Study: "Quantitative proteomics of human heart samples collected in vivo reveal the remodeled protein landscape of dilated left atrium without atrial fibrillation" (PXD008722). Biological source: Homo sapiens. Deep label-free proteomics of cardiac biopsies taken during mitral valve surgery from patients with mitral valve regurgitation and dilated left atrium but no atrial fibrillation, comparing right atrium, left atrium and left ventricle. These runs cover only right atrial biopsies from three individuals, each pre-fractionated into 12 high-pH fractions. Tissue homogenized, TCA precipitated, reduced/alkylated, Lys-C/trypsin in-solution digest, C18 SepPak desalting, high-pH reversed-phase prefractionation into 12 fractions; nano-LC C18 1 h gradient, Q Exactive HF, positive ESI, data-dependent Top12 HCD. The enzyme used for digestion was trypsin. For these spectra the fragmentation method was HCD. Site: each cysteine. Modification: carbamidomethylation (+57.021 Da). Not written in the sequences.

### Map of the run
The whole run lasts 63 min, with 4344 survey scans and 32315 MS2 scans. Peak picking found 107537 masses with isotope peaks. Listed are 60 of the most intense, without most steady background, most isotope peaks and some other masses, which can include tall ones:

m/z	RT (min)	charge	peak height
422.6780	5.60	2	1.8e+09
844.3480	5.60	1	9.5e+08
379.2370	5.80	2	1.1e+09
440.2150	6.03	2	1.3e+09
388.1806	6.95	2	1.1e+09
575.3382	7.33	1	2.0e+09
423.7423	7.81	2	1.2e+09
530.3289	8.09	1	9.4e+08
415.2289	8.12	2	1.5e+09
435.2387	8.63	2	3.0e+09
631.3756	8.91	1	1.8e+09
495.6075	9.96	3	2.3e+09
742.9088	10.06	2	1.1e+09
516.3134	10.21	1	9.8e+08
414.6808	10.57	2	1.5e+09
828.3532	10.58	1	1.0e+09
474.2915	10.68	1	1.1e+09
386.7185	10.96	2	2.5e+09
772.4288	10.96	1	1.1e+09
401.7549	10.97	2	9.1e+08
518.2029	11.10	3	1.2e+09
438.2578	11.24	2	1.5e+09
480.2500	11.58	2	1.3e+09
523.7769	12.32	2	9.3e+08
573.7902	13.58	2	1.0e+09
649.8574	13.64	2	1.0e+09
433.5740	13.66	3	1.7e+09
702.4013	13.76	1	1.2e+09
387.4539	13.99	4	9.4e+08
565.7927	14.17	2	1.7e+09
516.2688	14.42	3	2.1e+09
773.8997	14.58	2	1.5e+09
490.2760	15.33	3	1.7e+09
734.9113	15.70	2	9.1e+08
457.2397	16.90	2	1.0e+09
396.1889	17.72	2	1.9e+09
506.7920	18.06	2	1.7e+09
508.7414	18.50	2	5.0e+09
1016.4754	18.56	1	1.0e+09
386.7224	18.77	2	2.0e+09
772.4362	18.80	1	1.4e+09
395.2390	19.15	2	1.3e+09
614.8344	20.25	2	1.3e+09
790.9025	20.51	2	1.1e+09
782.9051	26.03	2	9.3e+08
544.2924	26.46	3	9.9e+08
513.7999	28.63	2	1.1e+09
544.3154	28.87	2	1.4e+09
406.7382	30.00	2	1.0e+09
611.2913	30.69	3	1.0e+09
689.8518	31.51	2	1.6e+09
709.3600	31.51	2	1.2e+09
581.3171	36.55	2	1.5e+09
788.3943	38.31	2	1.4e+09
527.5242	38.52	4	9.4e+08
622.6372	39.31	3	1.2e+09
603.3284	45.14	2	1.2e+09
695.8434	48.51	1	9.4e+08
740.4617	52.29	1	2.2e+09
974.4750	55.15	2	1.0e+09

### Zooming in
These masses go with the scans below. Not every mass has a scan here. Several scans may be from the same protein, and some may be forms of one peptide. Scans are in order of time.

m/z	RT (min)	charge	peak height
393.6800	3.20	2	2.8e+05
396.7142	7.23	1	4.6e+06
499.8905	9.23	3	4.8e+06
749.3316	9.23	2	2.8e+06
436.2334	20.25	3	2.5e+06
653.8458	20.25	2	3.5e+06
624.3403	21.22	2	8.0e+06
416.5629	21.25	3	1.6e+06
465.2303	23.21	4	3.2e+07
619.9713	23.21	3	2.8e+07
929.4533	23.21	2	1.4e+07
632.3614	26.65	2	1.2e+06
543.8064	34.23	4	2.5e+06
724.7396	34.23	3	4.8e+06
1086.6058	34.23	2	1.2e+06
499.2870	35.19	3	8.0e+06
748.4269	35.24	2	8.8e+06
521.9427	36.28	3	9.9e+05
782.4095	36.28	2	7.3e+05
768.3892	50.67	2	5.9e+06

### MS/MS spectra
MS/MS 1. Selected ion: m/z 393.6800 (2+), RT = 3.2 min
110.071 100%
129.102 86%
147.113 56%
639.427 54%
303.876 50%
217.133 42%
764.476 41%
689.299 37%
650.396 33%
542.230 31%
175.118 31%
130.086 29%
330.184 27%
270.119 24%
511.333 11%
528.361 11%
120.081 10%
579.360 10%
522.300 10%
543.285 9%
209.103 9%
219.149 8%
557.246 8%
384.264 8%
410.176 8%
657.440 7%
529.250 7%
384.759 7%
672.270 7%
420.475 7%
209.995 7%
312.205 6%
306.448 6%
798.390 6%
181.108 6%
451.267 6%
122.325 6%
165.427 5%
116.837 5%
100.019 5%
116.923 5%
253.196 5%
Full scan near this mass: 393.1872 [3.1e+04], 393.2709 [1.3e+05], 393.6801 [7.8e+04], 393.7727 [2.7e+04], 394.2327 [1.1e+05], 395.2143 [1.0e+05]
Leading candidate: no confident match

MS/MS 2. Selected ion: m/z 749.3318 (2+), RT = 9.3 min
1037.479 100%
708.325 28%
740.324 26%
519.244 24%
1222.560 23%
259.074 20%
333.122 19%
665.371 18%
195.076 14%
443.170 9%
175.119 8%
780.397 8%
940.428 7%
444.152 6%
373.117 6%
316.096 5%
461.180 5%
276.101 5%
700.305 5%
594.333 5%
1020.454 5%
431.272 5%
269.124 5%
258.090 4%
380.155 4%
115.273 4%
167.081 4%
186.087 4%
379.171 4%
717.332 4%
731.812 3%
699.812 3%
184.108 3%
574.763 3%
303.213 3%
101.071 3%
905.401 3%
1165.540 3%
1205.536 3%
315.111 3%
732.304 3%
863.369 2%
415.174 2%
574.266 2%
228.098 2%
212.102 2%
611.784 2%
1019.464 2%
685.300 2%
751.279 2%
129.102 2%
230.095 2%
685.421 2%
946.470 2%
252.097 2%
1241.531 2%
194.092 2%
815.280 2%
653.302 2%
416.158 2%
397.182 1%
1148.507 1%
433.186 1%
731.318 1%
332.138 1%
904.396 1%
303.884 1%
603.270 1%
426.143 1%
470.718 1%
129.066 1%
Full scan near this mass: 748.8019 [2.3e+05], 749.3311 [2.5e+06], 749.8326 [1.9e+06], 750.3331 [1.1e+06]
Leading candidate: QM[Oxidation]GQPCDAYQKR, probability 99%
Fragment matches:
1037.479  y8
740.324  precursor-H2O^2
519.244  y8^2
1222.560  y10
259.074  b2-NH3
333.122  b3
665.371  y5
443.170  b4-H2O
175.119  y1
780.397  y6
940.428  y7
444.152  b4-NH3
373.117  PCD internal
316.096  b3-NH3
461.180  b4
276.101  b2
594.333  y4
1020.454  y8-NH3
431.272  y3
269.124  b3-CH4SO
258.090  b2-H2O
186.087  GQ internal
717.332  precursor-CH4SO^2
574.763  y9-NH3^2
303.213  y2
101.071  a1
1165.540  y9
1205.536  y10-NH3
315.111  b3-H2O
574.266  y9-H2O^2
212.102  b2-CH4SO
611.784  y10^2
1019.464  y8-H2O
685.300  y11^2
815.280  b7-H2O
653.302  y11-CH4SO^2
397.182  b4-CH4SO
1148.507  y9-NH3
433.186  a4
603.270  y10-NH3^2
470.718  y7^2

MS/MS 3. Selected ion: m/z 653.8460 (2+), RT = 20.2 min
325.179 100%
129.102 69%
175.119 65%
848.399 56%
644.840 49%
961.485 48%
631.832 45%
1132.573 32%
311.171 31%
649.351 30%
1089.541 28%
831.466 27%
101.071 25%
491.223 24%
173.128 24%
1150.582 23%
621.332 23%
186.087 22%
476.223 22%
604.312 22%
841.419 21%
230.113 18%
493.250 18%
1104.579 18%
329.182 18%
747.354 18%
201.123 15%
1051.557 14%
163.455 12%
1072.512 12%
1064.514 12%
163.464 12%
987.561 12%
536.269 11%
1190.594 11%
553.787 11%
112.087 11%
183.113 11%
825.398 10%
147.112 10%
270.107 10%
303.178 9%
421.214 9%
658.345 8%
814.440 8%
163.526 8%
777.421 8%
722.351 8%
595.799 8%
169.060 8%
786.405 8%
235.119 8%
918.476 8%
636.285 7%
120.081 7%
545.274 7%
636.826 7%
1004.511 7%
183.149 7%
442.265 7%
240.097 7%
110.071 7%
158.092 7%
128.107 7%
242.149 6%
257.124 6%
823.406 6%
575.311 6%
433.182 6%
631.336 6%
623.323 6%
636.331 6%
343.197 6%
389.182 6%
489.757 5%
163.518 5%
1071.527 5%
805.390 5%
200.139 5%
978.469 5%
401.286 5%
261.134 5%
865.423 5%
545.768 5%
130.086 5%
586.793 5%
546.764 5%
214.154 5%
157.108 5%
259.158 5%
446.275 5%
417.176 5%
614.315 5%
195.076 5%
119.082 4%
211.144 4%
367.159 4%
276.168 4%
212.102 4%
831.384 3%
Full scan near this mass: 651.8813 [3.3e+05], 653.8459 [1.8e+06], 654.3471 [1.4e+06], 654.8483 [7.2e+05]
Leading candidate: VTQLTDRW[Trp->Kynurenin]QR, probability 90%
Fragment matches:
175.119  y1
848.399  y6-NH3
644.840  precursor-H2O^2
961.485  y7-NH3
1132.573  b9
311.171  b3-H2O
649.351  y4
1089.541  y8-NH3
101.071  imm. Q
173.128  a2
476.223  y3-NH3
604.312  y9^2
230.113  TQ internal
493.250  y3
1104.579  a9
329.182  b3
747.354  y5-NH3
201.123  b2
1190.594  y9-NH3
553.787  y8^2
112.087  imm. R-NH3
183.113  b2-H2O
303.178  y2
658.345  b6
814.440  b7
595.799  y9-NH3^2
545.274  y8-NH3^2
1004.511  b8
442.265  b4
158.092  y1-NH3
242.149  QL internal
631.336  y4-H2O
343.197  TQL internal
489.757  y7^2
865.423  y6
214.154  QL-CO internal
157.108  y1-H2O
212.102  TQ-H2O internal

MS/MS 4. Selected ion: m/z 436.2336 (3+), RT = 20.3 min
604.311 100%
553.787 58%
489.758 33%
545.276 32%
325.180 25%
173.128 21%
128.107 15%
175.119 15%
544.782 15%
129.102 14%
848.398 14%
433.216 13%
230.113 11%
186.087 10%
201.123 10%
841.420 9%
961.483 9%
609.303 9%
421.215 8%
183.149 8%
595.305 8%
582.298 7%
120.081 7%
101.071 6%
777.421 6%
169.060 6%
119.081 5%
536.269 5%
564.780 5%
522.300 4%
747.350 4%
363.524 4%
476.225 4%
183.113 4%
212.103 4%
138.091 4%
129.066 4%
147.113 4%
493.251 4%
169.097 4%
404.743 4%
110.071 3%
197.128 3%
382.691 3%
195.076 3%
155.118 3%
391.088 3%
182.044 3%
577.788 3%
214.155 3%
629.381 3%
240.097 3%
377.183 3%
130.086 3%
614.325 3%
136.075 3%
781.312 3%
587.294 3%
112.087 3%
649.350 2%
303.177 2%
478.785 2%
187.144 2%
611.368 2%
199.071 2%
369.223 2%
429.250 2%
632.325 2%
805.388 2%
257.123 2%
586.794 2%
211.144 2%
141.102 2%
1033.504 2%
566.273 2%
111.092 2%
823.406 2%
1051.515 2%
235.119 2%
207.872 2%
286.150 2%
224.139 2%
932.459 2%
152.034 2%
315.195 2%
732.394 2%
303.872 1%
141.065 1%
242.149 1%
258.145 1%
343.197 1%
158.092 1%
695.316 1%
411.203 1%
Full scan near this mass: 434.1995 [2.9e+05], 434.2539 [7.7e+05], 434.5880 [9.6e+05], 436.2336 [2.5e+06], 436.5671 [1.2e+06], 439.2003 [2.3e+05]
The same neutral mass as scan 3, in a different charge state and at about the same time. The peaks in common include scan 3's b2, y1, y2, y3, y4, y7^2, y8^2 and y9^2.
Leading candidate: VTQLTDRW[Trp->Kynurenin]QR, probability 90%
Fragment matches:
604.311  y9^2
553.787  y8^2
489.758  y7^2
545.276  y8-NH3^2
325.180  y4^2
173.128  a2
175.119  y1
544.782  y8-H2O^2
848.398  y6-NH3
433.216  y6^2
230.113  TQ internal
201.123  b2
961.483  y7-NH3
595.305  y9-H2O^2
101.071  imm. Q
747.350  y5-NH3
476.225  y3-NH3
183.113  b2-H2O
212.103  TQ-H2O internal
493.251  y3
382.691  y5^2
214.155  QL-CO internal
112.087  imm. R-NH3
649.350  y4
303.177  y2
632.325  y4-NH3
286.150  y2-NH3
242.149  QL internal
343.197  TQL internal
158.092  y1-NH3

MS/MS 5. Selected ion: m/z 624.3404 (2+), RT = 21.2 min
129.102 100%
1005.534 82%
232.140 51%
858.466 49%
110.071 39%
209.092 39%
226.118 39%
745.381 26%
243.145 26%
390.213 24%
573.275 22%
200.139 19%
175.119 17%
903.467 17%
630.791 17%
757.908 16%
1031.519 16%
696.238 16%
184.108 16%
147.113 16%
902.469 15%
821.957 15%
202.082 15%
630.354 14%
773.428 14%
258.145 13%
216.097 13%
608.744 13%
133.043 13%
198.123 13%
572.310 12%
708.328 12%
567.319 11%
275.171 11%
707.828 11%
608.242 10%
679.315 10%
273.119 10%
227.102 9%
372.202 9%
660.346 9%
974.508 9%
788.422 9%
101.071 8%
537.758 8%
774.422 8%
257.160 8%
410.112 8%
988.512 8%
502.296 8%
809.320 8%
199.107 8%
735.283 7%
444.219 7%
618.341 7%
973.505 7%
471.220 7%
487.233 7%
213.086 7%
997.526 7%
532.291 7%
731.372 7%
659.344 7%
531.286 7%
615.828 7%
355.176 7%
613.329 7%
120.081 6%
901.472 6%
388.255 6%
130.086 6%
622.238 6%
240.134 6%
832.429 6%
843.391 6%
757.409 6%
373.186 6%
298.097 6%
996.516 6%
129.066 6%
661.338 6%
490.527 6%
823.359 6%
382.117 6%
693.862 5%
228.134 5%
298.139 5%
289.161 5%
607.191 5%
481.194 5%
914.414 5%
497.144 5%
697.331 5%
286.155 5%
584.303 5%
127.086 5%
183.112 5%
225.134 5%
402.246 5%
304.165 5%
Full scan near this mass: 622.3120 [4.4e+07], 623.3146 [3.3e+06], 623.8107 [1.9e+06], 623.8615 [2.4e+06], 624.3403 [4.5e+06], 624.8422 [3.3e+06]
Leading candidate: NKFLDQNLQK, probability 99%
Fragment matches:
129.102  y1-H2O
1005.534  y8
858.466  y7
226.118  b2-NH3
745.381  y6
243.145  b2
390.213  b3
147.113  y1
630.354  y5
258.145  y2-NH3
567.319  y9^2
275.171  y2
372.202  b3-H2O
101.071  imm. Q
257.160  y2-H2O
988.512  y8-NH3
502.296  y4
973.505  b8
471.220  LDQN internal
615.828  precursor-NH3^2
613.329  y5-NH3
120.081  imm. F
388.255  y3
130.086  y1-NH3
843.391  b7-NH3
373.186  b3-NH3
225.134  b2-H2O

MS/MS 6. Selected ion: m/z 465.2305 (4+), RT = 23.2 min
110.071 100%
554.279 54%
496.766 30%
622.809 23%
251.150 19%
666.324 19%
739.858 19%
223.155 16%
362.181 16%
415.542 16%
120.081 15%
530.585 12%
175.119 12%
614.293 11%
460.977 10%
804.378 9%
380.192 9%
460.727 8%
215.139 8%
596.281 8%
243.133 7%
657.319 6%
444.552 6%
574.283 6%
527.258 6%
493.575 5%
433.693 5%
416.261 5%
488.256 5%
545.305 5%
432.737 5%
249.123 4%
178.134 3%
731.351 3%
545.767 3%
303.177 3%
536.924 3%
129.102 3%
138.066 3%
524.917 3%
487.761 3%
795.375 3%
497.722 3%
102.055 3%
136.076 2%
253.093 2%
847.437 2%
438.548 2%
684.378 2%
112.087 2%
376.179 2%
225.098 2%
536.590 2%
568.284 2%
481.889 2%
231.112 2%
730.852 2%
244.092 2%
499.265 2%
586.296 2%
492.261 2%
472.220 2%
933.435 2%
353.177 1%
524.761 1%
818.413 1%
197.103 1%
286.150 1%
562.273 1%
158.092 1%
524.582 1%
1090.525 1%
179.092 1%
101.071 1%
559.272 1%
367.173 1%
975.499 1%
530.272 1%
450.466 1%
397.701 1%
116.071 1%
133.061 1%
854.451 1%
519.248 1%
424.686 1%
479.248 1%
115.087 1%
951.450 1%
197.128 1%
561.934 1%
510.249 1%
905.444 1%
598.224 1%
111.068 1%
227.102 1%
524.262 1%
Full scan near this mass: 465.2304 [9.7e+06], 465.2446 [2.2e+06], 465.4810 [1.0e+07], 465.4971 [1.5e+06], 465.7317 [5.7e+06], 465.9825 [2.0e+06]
Leading candidate: HLEFSHDQYRELQR, probability 99%
Fragment matches:
110.071  imm. H
554.279  y8^2
496.766  y7^2
622.809  y9^2
251.150  b2
666.324  y10^2
739.858  y11^2
223.155  a2
362.181  b3-H2O
415.542  y9^3
120.081  imm. F
175.119  y1
614.293  b5
460.977  precursor-NH3^4
804.378  y12^2
380.192  b3
460.727  precursor-H2O^4
215.139  LE-CO internal
596.281  b5-H2O
243.133  LE internal
657.319  y10-H2O^2
444.552  y10^3
574.283  y13^3
527.258  b4
493.575  y11^3
433.693  b7^2
416.261  y3
488.256  y7-NH3^2
545.305  y4
432.737  y6^2
731.351  y11-NH3^2
545.767  y8-NH3^2
303.177  y2
536.924  y12^3 isotope
487.761  y7-H2O^2
795.375  y12-H2O^2
497.722  b8^2
102.055  imm. E
136.076  imm. Y
253.093  HD internal
847.437  y6-NH3
684.378  y5-NH3
112.087  imm. R-NH3
376.179  b6^2
225.098  SH internal
536.590  y12^3
730.852  y11-H2O^2
244.092  DQ internal
499.265  a4
586.296  a5
197.103  SH-CO internal
286.150  y2-NH3
562.273  b13^3 isotope
158.092  y1-NH3
1090.525  y8-NH3
101.071  imm. Q
367.173  b6-H2O^2
975.499  y7-NH3
519.248  b12^3
424.686  b7-H2O^2
561.934  b13^3

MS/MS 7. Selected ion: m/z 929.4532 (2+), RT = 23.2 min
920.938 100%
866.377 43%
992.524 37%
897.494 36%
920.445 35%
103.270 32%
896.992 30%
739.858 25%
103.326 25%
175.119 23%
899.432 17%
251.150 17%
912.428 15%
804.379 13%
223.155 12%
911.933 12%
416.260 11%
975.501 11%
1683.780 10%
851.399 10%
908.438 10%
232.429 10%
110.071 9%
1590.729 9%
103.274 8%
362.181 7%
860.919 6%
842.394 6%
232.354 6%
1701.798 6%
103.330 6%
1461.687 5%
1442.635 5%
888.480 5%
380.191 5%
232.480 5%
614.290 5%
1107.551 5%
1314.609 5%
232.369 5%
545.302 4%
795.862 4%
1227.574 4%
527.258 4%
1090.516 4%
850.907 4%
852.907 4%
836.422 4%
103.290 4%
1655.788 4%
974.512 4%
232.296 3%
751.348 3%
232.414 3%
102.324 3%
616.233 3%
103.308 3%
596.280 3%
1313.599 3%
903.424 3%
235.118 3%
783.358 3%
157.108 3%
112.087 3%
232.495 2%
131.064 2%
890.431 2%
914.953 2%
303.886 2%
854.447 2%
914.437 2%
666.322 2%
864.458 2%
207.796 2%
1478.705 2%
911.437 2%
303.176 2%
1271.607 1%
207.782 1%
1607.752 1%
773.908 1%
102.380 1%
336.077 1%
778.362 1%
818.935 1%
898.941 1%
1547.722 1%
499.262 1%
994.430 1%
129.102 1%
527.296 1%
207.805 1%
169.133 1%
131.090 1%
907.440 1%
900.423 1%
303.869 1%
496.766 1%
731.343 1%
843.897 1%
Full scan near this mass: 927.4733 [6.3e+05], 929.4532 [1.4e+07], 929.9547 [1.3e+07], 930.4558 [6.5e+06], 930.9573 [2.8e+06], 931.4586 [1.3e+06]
Same neutral mass as scan 6, in a different charge state and at about the same time. Recurring here: scan 6's y1, y2, y3, y4, y7^2, y10^2, y11^2 and y12^2.
Leading candidate: HLEFSHDQYRELQR, probability 99%
Fragment matches:
920.938  precursor-NH3^2
866.377  b7
992.524  y7
920.445  precursor-H2O^2
739.858  y11^2
175.119  y1
251.150  b2
804.379  y12^2
223.155  a2
416.260  y3
975.501  y7-NH3
1683.780  b13
110.071  imm. H
1590.729  y12-NH3
362.181  b3-H2O
860.919  y13^2
842.394  b13^2
1461.687  y11-NH3
1442.635  b11
380.191  b3
614.290  b5
1107.551  y8
1314.609  y10-NH3
545.302  y4
795.862  y12-NH3^2
1227.574  y9-NH3
527.258  b4
1090.516  y8-NH3
1655.788  a13
974.512  y7-H2O
751.348  b6
596.280  b5-H2O
1313.599  b10
157.108  y1-H2O
112.087  imm. R-NH3
666.322  y10^2
864.458  y6
1478.705  y11
303.176  y2
1607.752  y12
778.362  b12^2
499.262  a4
994.430  b8
527.296  y4-H2O
496.766  y7^2
731.343  y11-NH3^2

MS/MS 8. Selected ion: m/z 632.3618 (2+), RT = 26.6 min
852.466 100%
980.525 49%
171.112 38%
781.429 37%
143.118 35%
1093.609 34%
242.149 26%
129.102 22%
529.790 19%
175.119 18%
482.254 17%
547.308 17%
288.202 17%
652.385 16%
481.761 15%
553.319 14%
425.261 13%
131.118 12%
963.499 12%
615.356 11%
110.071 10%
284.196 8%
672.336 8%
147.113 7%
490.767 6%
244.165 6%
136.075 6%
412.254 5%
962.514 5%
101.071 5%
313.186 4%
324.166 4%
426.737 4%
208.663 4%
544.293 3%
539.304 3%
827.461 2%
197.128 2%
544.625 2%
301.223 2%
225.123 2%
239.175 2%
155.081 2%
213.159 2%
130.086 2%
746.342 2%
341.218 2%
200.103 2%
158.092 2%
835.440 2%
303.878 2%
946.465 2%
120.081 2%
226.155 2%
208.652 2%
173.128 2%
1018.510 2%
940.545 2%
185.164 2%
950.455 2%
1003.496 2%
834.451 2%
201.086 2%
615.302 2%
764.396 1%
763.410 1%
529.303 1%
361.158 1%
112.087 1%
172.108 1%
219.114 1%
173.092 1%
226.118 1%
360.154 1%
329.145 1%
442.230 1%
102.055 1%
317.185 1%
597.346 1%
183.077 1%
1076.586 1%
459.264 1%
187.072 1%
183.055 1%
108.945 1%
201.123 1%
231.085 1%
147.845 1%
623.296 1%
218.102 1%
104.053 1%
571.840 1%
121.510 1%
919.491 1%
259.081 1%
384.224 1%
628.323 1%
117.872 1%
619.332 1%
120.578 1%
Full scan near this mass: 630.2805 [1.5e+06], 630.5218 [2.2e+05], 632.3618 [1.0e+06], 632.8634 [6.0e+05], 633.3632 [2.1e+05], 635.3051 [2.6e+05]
Leading candidate: AVLQAEVQHLR, probability 99%
Fragment matches:
852.466  y7
980.525  y8
171.112  b2
781.429  y6
143.118  a2
1093.609  y9
242.149  LQ internal
175.119  y1
482.254  y8-NH3^2
547.308  y9^2
288.202  y2
652.385  y5
481.761  y8-H2O^2
553.319  y4
425.261  y3
963.499  y8-NH3
110.071  imm. H
284.196  b3
490.767  y8^2
412.254  b4
962.514  y8-H2O
101.071  imm. Q
313.186  LQA internal
426.737  y7^2
213.159  VL internal
341.218  VLQ internal
200.103  QA internal
158.092  y1-NH3
835.440  y7-NH3
185.164  VL-CO internal
834.451  y7-H2O
201.086  AE internal
764.396  y6-NH3
112.087  imm. R-NH3
172.108  QA-CO internal
173.092  AE-CO internal
329.145  QAE internal
442.230  LQAE internal
102.055  imm. E
183.077  AE-H2O internal
1076.586  y9-NH3

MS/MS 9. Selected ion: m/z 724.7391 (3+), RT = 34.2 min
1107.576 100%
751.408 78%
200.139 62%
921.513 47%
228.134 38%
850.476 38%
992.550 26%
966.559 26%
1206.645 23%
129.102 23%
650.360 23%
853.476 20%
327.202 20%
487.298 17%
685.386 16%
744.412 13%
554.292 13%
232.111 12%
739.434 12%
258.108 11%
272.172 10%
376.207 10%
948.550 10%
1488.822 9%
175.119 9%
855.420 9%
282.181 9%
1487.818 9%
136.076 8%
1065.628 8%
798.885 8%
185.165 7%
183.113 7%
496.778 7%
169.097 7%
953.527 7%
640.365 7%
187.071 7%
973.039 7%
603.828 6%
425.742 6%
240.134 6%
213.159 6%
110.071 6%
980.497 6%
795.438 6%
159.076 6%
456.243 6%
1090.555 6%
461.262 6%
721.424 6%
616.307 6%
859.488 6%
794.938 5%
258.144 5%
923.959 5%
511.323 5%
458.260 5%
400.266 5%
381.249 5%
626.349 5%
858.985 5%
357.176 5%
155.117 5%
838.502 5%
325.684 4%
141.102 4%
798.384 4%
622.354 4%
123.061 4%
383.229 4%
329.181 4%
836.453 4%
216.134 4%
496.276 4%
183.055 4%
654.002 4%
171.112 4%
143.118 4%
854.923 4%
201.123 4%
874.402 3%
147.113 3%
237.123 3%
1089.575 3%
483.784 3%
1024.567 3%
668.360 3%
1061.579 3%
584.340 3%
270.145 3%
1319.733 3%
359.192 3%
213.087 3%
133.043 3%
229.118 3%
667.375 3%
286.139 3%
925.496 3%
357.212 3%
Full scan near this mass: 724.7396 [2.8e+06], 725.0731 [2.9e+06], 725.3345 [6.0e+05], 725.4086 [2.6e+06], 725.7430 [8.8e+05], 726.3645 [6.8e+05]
Leading candidate: NLVEKTPALVN[Deamidated]AAVTYSKPR, probability 99%
Fragment matches:
1107.576  y10
751.408  y6
200.139  a2
921.513  y8
228.134  b2
850.476  y7
992.550  y9
966.559  b9
1206.645  y11
650.360  y5
853.476  b8
327.202  b3
487.298  y4
685.386  b6
744.412  y14^2
554.292  y10^2
258.108  N[Deamidated]AA internal
272.172  y2
376.207  y6^2
948.550  b9-H2O
1488.822  y14 isotope
175.119  y1
282.181  PAL internal
1487.818  y14
136.076  imm. Y
1065.628  b10
185.165  LV-CO internal
183.113  VT-H2O internal
496.778  y9^2
169.097  PA internal
187.071  N[Deamidated]A internal
973.039  y18^2
603.828  y11^2
425.742  y7^2
240.134  EK-H2O internal
213.159  LV internal
795.438  y15^2 isotope
159.076  N[Deamidated]A-CO internal
456.243  b4
1090.555  y10-NH3
461.262  y8^2
859.488  y16^2 isotope
794.938  y15^2
258.144  EK internal
458.260  VEKT internal
400.266  y3
381.249  PALV internal
626.349  b12^2
858.985  y16^2
357.176  VN[Deamidated]AA internal
325.684  y5^2
141.102  PA-CO internal
383.229  TPAL internal
836.453  b8-NH3
216.134  SK internal
496.276  PALVN[Deamidated] internal
171.112  AV internal
143.118  AV-CO internal
201.123  VT internal
1089.575  y10-H2O
483.784  b9^2
668.360  b6-NH3
584.340  b5
270.145  TPA internal
1319.733  y12
359.192  EKT internal
229.118  VE internal
667.375  b6-H2O
286.139  VN[Deamidated]A internal
357.212  VEK internal

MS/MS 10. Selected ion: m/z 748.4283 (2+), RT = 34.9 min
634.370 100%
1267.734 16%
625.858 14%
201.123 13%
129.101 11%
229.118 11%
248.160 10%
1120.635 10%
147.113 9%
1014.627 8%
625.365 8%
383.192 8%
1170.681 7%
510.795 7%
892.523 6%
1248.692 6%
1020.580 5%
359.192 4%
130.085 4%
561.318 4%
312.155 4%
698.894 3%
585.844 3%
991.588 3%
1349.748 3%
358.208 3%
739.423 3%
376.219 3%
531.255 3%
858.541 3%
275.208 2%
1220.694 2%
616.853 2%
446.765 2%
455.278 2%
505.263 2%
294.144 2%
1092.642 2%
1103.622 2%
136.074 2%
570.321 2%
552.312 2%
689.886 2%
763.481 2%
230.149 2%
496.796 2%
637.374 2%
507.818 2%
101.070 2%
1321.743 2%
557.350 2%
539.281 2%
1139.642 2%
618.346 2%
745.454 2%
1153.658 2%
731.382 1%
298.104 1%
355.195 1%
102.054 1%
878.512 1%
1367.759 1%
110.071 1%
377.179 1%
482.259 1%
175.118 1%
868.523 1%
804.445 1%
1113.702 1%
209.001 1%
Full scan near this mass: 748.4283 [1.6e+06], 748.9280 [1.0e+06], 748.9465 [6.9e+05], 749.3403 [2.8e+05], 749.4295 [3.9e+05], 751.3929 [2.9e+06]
Leading candidate: VEPPLRSVLEQTK, probability 99%
Fragment matches:
634.370  y11^2
1267.734  y11
625.858  y11-NH3^2
201.123  a2
129.101  y1-H2O
229.118  b2
248.160  y2
1120.635  b10
147.113  y1
625.365  y11-H2O^2
1170.681  y10
1248.692  b11
359.192  y3-NH3
130.085  y1-NH3
698.894  y12^2
585.844  y10^2
991.588  b9
1349.748  b12
358.208  y3-H2O
739.423  precursor-H2O^2
376.219  y3
1220.694  a11
505.263  y4
1092.642  a10
552.312  b10-NH3^2
689.886  y12-H2O^2
230.149  y2-H2O
101.070  imm. Q
1321.743  a12
618.346  y5
1153.658  y10-NH3
102.054  imm. E
878.512  b8
804.445  y7

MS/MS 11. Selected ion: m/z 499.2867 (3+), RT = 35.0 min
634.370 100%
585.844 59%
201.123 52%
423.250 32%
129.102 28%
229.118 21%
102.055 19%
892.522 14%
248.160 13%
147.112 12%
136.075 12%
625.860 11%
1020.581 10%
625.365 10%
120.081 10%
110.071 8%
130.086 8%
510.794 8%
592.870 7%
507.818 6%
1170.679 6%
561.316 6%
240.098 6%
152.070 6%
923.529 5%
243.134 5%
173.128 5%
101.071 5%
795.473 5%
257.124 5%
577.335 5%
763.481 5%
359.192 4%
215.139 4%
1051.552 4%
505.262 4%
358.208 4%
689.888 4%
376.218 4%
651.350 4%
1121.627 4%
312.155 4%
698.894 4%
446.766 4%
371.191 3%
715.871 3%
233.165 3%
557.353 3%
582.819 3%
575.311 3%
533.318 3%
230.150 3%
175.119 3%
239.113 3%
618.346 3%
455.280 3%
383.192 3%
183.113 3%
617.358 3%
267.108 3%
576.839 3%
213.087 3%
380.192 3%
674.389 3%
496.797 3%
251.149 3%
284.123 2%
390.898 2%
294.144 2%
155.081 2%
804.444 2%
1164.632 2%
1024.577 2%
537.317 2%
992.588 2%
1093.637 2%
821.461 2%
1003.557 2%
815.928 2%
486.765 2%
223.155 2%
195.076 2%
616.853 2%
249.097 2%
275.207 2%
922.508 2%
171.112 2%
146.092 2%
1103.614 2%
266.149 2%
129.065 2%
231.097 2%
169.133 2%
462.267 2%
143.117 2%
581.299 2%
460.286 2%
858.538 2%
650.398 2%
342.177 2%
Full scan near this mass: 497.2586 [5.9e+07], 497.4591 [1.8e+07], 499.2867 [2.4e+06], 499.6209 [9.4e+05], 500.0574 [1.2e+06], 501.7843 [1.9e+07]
Same neutral mass as scan 10, in a different charge state and at about the same time. Recurring here: scan 10's y3, y4, y5, y7, y10, y10^2, y11^2 and y12^2.
Leading candidate: VEPPLRSVLEQTK, probability 99%
Fragment matches:
634.370  y11^2
585.844  y10^2
201.123  a2
423.250  y11^3
129.102  y1-H2O
229.118  b2
102.055  imm. E
248.160  y2
147.112  y1
625.860  y11-NH3^2
625.365  y11-H2O^2
130.086  y1-NH3
1170.679  y10
243.134  LE internal
101.071  imm. Q
577.335  y10-NH3^2
359.192  y3-NH3
215.139  LE-CO internal
505.262  y4
358.208  y3-H2O
689.888  y12-H2O^2
376.218  y3
698.894  y12^2
371.191  LEQ internal
230.150  y2-H2O
618.346  y5
576.839  y10-H2O^2
390.898  y10^3
804.444  y7
537.317  y9^2
1103.614  b10-NH3
650.398  PPLRSV internal

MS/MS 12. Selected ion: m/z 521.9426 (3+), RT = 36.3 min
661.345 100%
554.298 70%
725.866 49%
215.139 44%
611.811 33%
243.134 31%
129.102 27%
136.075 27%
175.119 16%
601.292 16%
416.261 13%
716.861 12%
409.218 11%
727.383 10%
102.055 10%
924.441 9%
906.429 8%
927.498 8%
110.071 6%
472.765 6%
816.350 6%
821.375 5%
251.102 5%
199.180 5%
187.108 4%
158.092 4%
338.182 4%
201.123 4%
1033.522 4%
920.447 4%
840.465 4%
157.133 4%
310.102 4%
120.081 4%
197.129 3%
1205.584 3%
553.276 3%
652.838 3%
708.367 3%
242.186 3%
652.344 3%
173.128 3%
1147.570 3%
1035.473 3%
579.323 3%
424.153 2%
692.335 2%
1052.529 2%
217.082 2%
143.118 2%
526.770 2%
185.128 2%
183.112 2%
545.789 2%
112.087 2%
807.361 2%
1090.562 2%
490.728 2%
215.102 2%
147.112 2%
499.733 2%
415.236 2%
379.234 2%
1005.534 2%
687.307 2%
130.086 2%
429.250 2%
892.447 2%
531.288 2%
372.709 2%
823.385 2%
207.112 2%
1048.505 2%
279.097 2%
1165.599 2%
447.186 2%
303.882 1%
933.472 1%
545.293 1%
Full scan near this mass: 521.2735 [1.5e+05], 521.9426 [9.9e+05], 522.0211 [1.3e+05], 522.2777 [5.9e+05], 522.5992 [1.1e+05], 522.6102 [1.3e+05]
Leading candidate: LEVDYSIGRDIQR, probability 99%
Fragment matches:
661.345  y11^2
554.298  y9^2
725.866  y12^2
215.139  a2
611.811  y10^2
243.134  b2
136.075  imm. Y
175.119  y1
416.261  y3
716.861  y12-H2O^2
727.383  y6-NH3
102.055  imm. E
927.498  y8-NH3
472.765  y8^2
251.102  YS internal
187.108  VD-CO internal
158.092  y1-NH3
201.123  SI internal
1033.522  b9
840.465  y7-NH3
1205.584  y10-NH3
652.838  y11-NH3^2
652.344  y11-H2O^2
173.128  SI-CO internal
183.112  SI-H2O internal
545.789  y9-NH3^2
112.087  imm. R-NH3
1090.562  y9-NH3
215.102  VD internal
1005.534  a9
429.250  y7^2
531.288  y4
372.709  y6^2
279.097  DY internal
545.293  y9-H2O^2

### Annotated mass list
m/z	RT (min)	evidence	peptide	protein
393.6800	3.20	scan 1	unassigned	-
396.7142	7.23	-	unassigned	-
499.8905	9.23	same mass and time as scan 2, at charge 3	QM[Oxidation]GQPCDAYQKR	DSP
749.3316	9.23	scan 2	QM[Oxidation]GQPCDAYQKR	DSP
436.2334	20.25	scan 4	VTQLTDRW[Trp->Kynurenin]QR	DSP
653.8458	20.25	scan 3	VTQLTDRW[Trp->Kynurenin]QR	DSP
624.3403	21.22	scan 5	NKFLDQNLQK	DSP
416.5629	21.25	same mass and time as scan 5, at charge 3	NKFLDQNLQK	DSP
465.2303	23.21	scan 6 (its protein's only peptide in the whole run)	HLEFSHDQYRELQR	NANS (rests on one peptide)
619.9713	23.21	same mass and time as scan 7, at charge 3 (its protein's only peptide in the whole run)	HLEFSHDQYRELQR	NANS (rests on one peptide)
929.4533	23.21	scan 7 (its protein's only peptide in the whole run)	HLEFSHDQYRELQR	NANS (rests on one peptide)
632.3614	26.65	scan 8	AVLQAEVQHLR	SIPA1L2
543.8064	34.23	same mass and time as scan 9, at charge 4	NLVEKTPALVN[Deamidated]AAVTYSKPR	ATP5MG
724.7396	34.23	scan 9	NLVEKTPALVN[Deamidated]AAVTYSKPR	ATP5MG
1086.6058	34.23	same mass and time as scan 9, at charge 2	NLVEKTPALVN[Deamidated]AAVTYSKPR	ATP5MG
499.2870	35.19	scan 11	VEPPLRSVLEQTK	HSPA4
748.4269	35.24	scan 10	VEPPLRSVLEQTK	HSPA4
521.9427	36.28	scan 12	LEVDYSIGRDIQR	COPS7A
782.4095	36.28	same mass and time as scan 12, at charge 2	LEVDYSIGRDIQR	COPS7A
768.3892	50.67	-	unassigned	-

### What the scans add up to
- Scans 2, 3, 4 and 5: 3 peptides of Desmoplakin (DSP, P15924). These scans cover residues 130-141, 860-869 and 1055-1064 of its 2871 residues.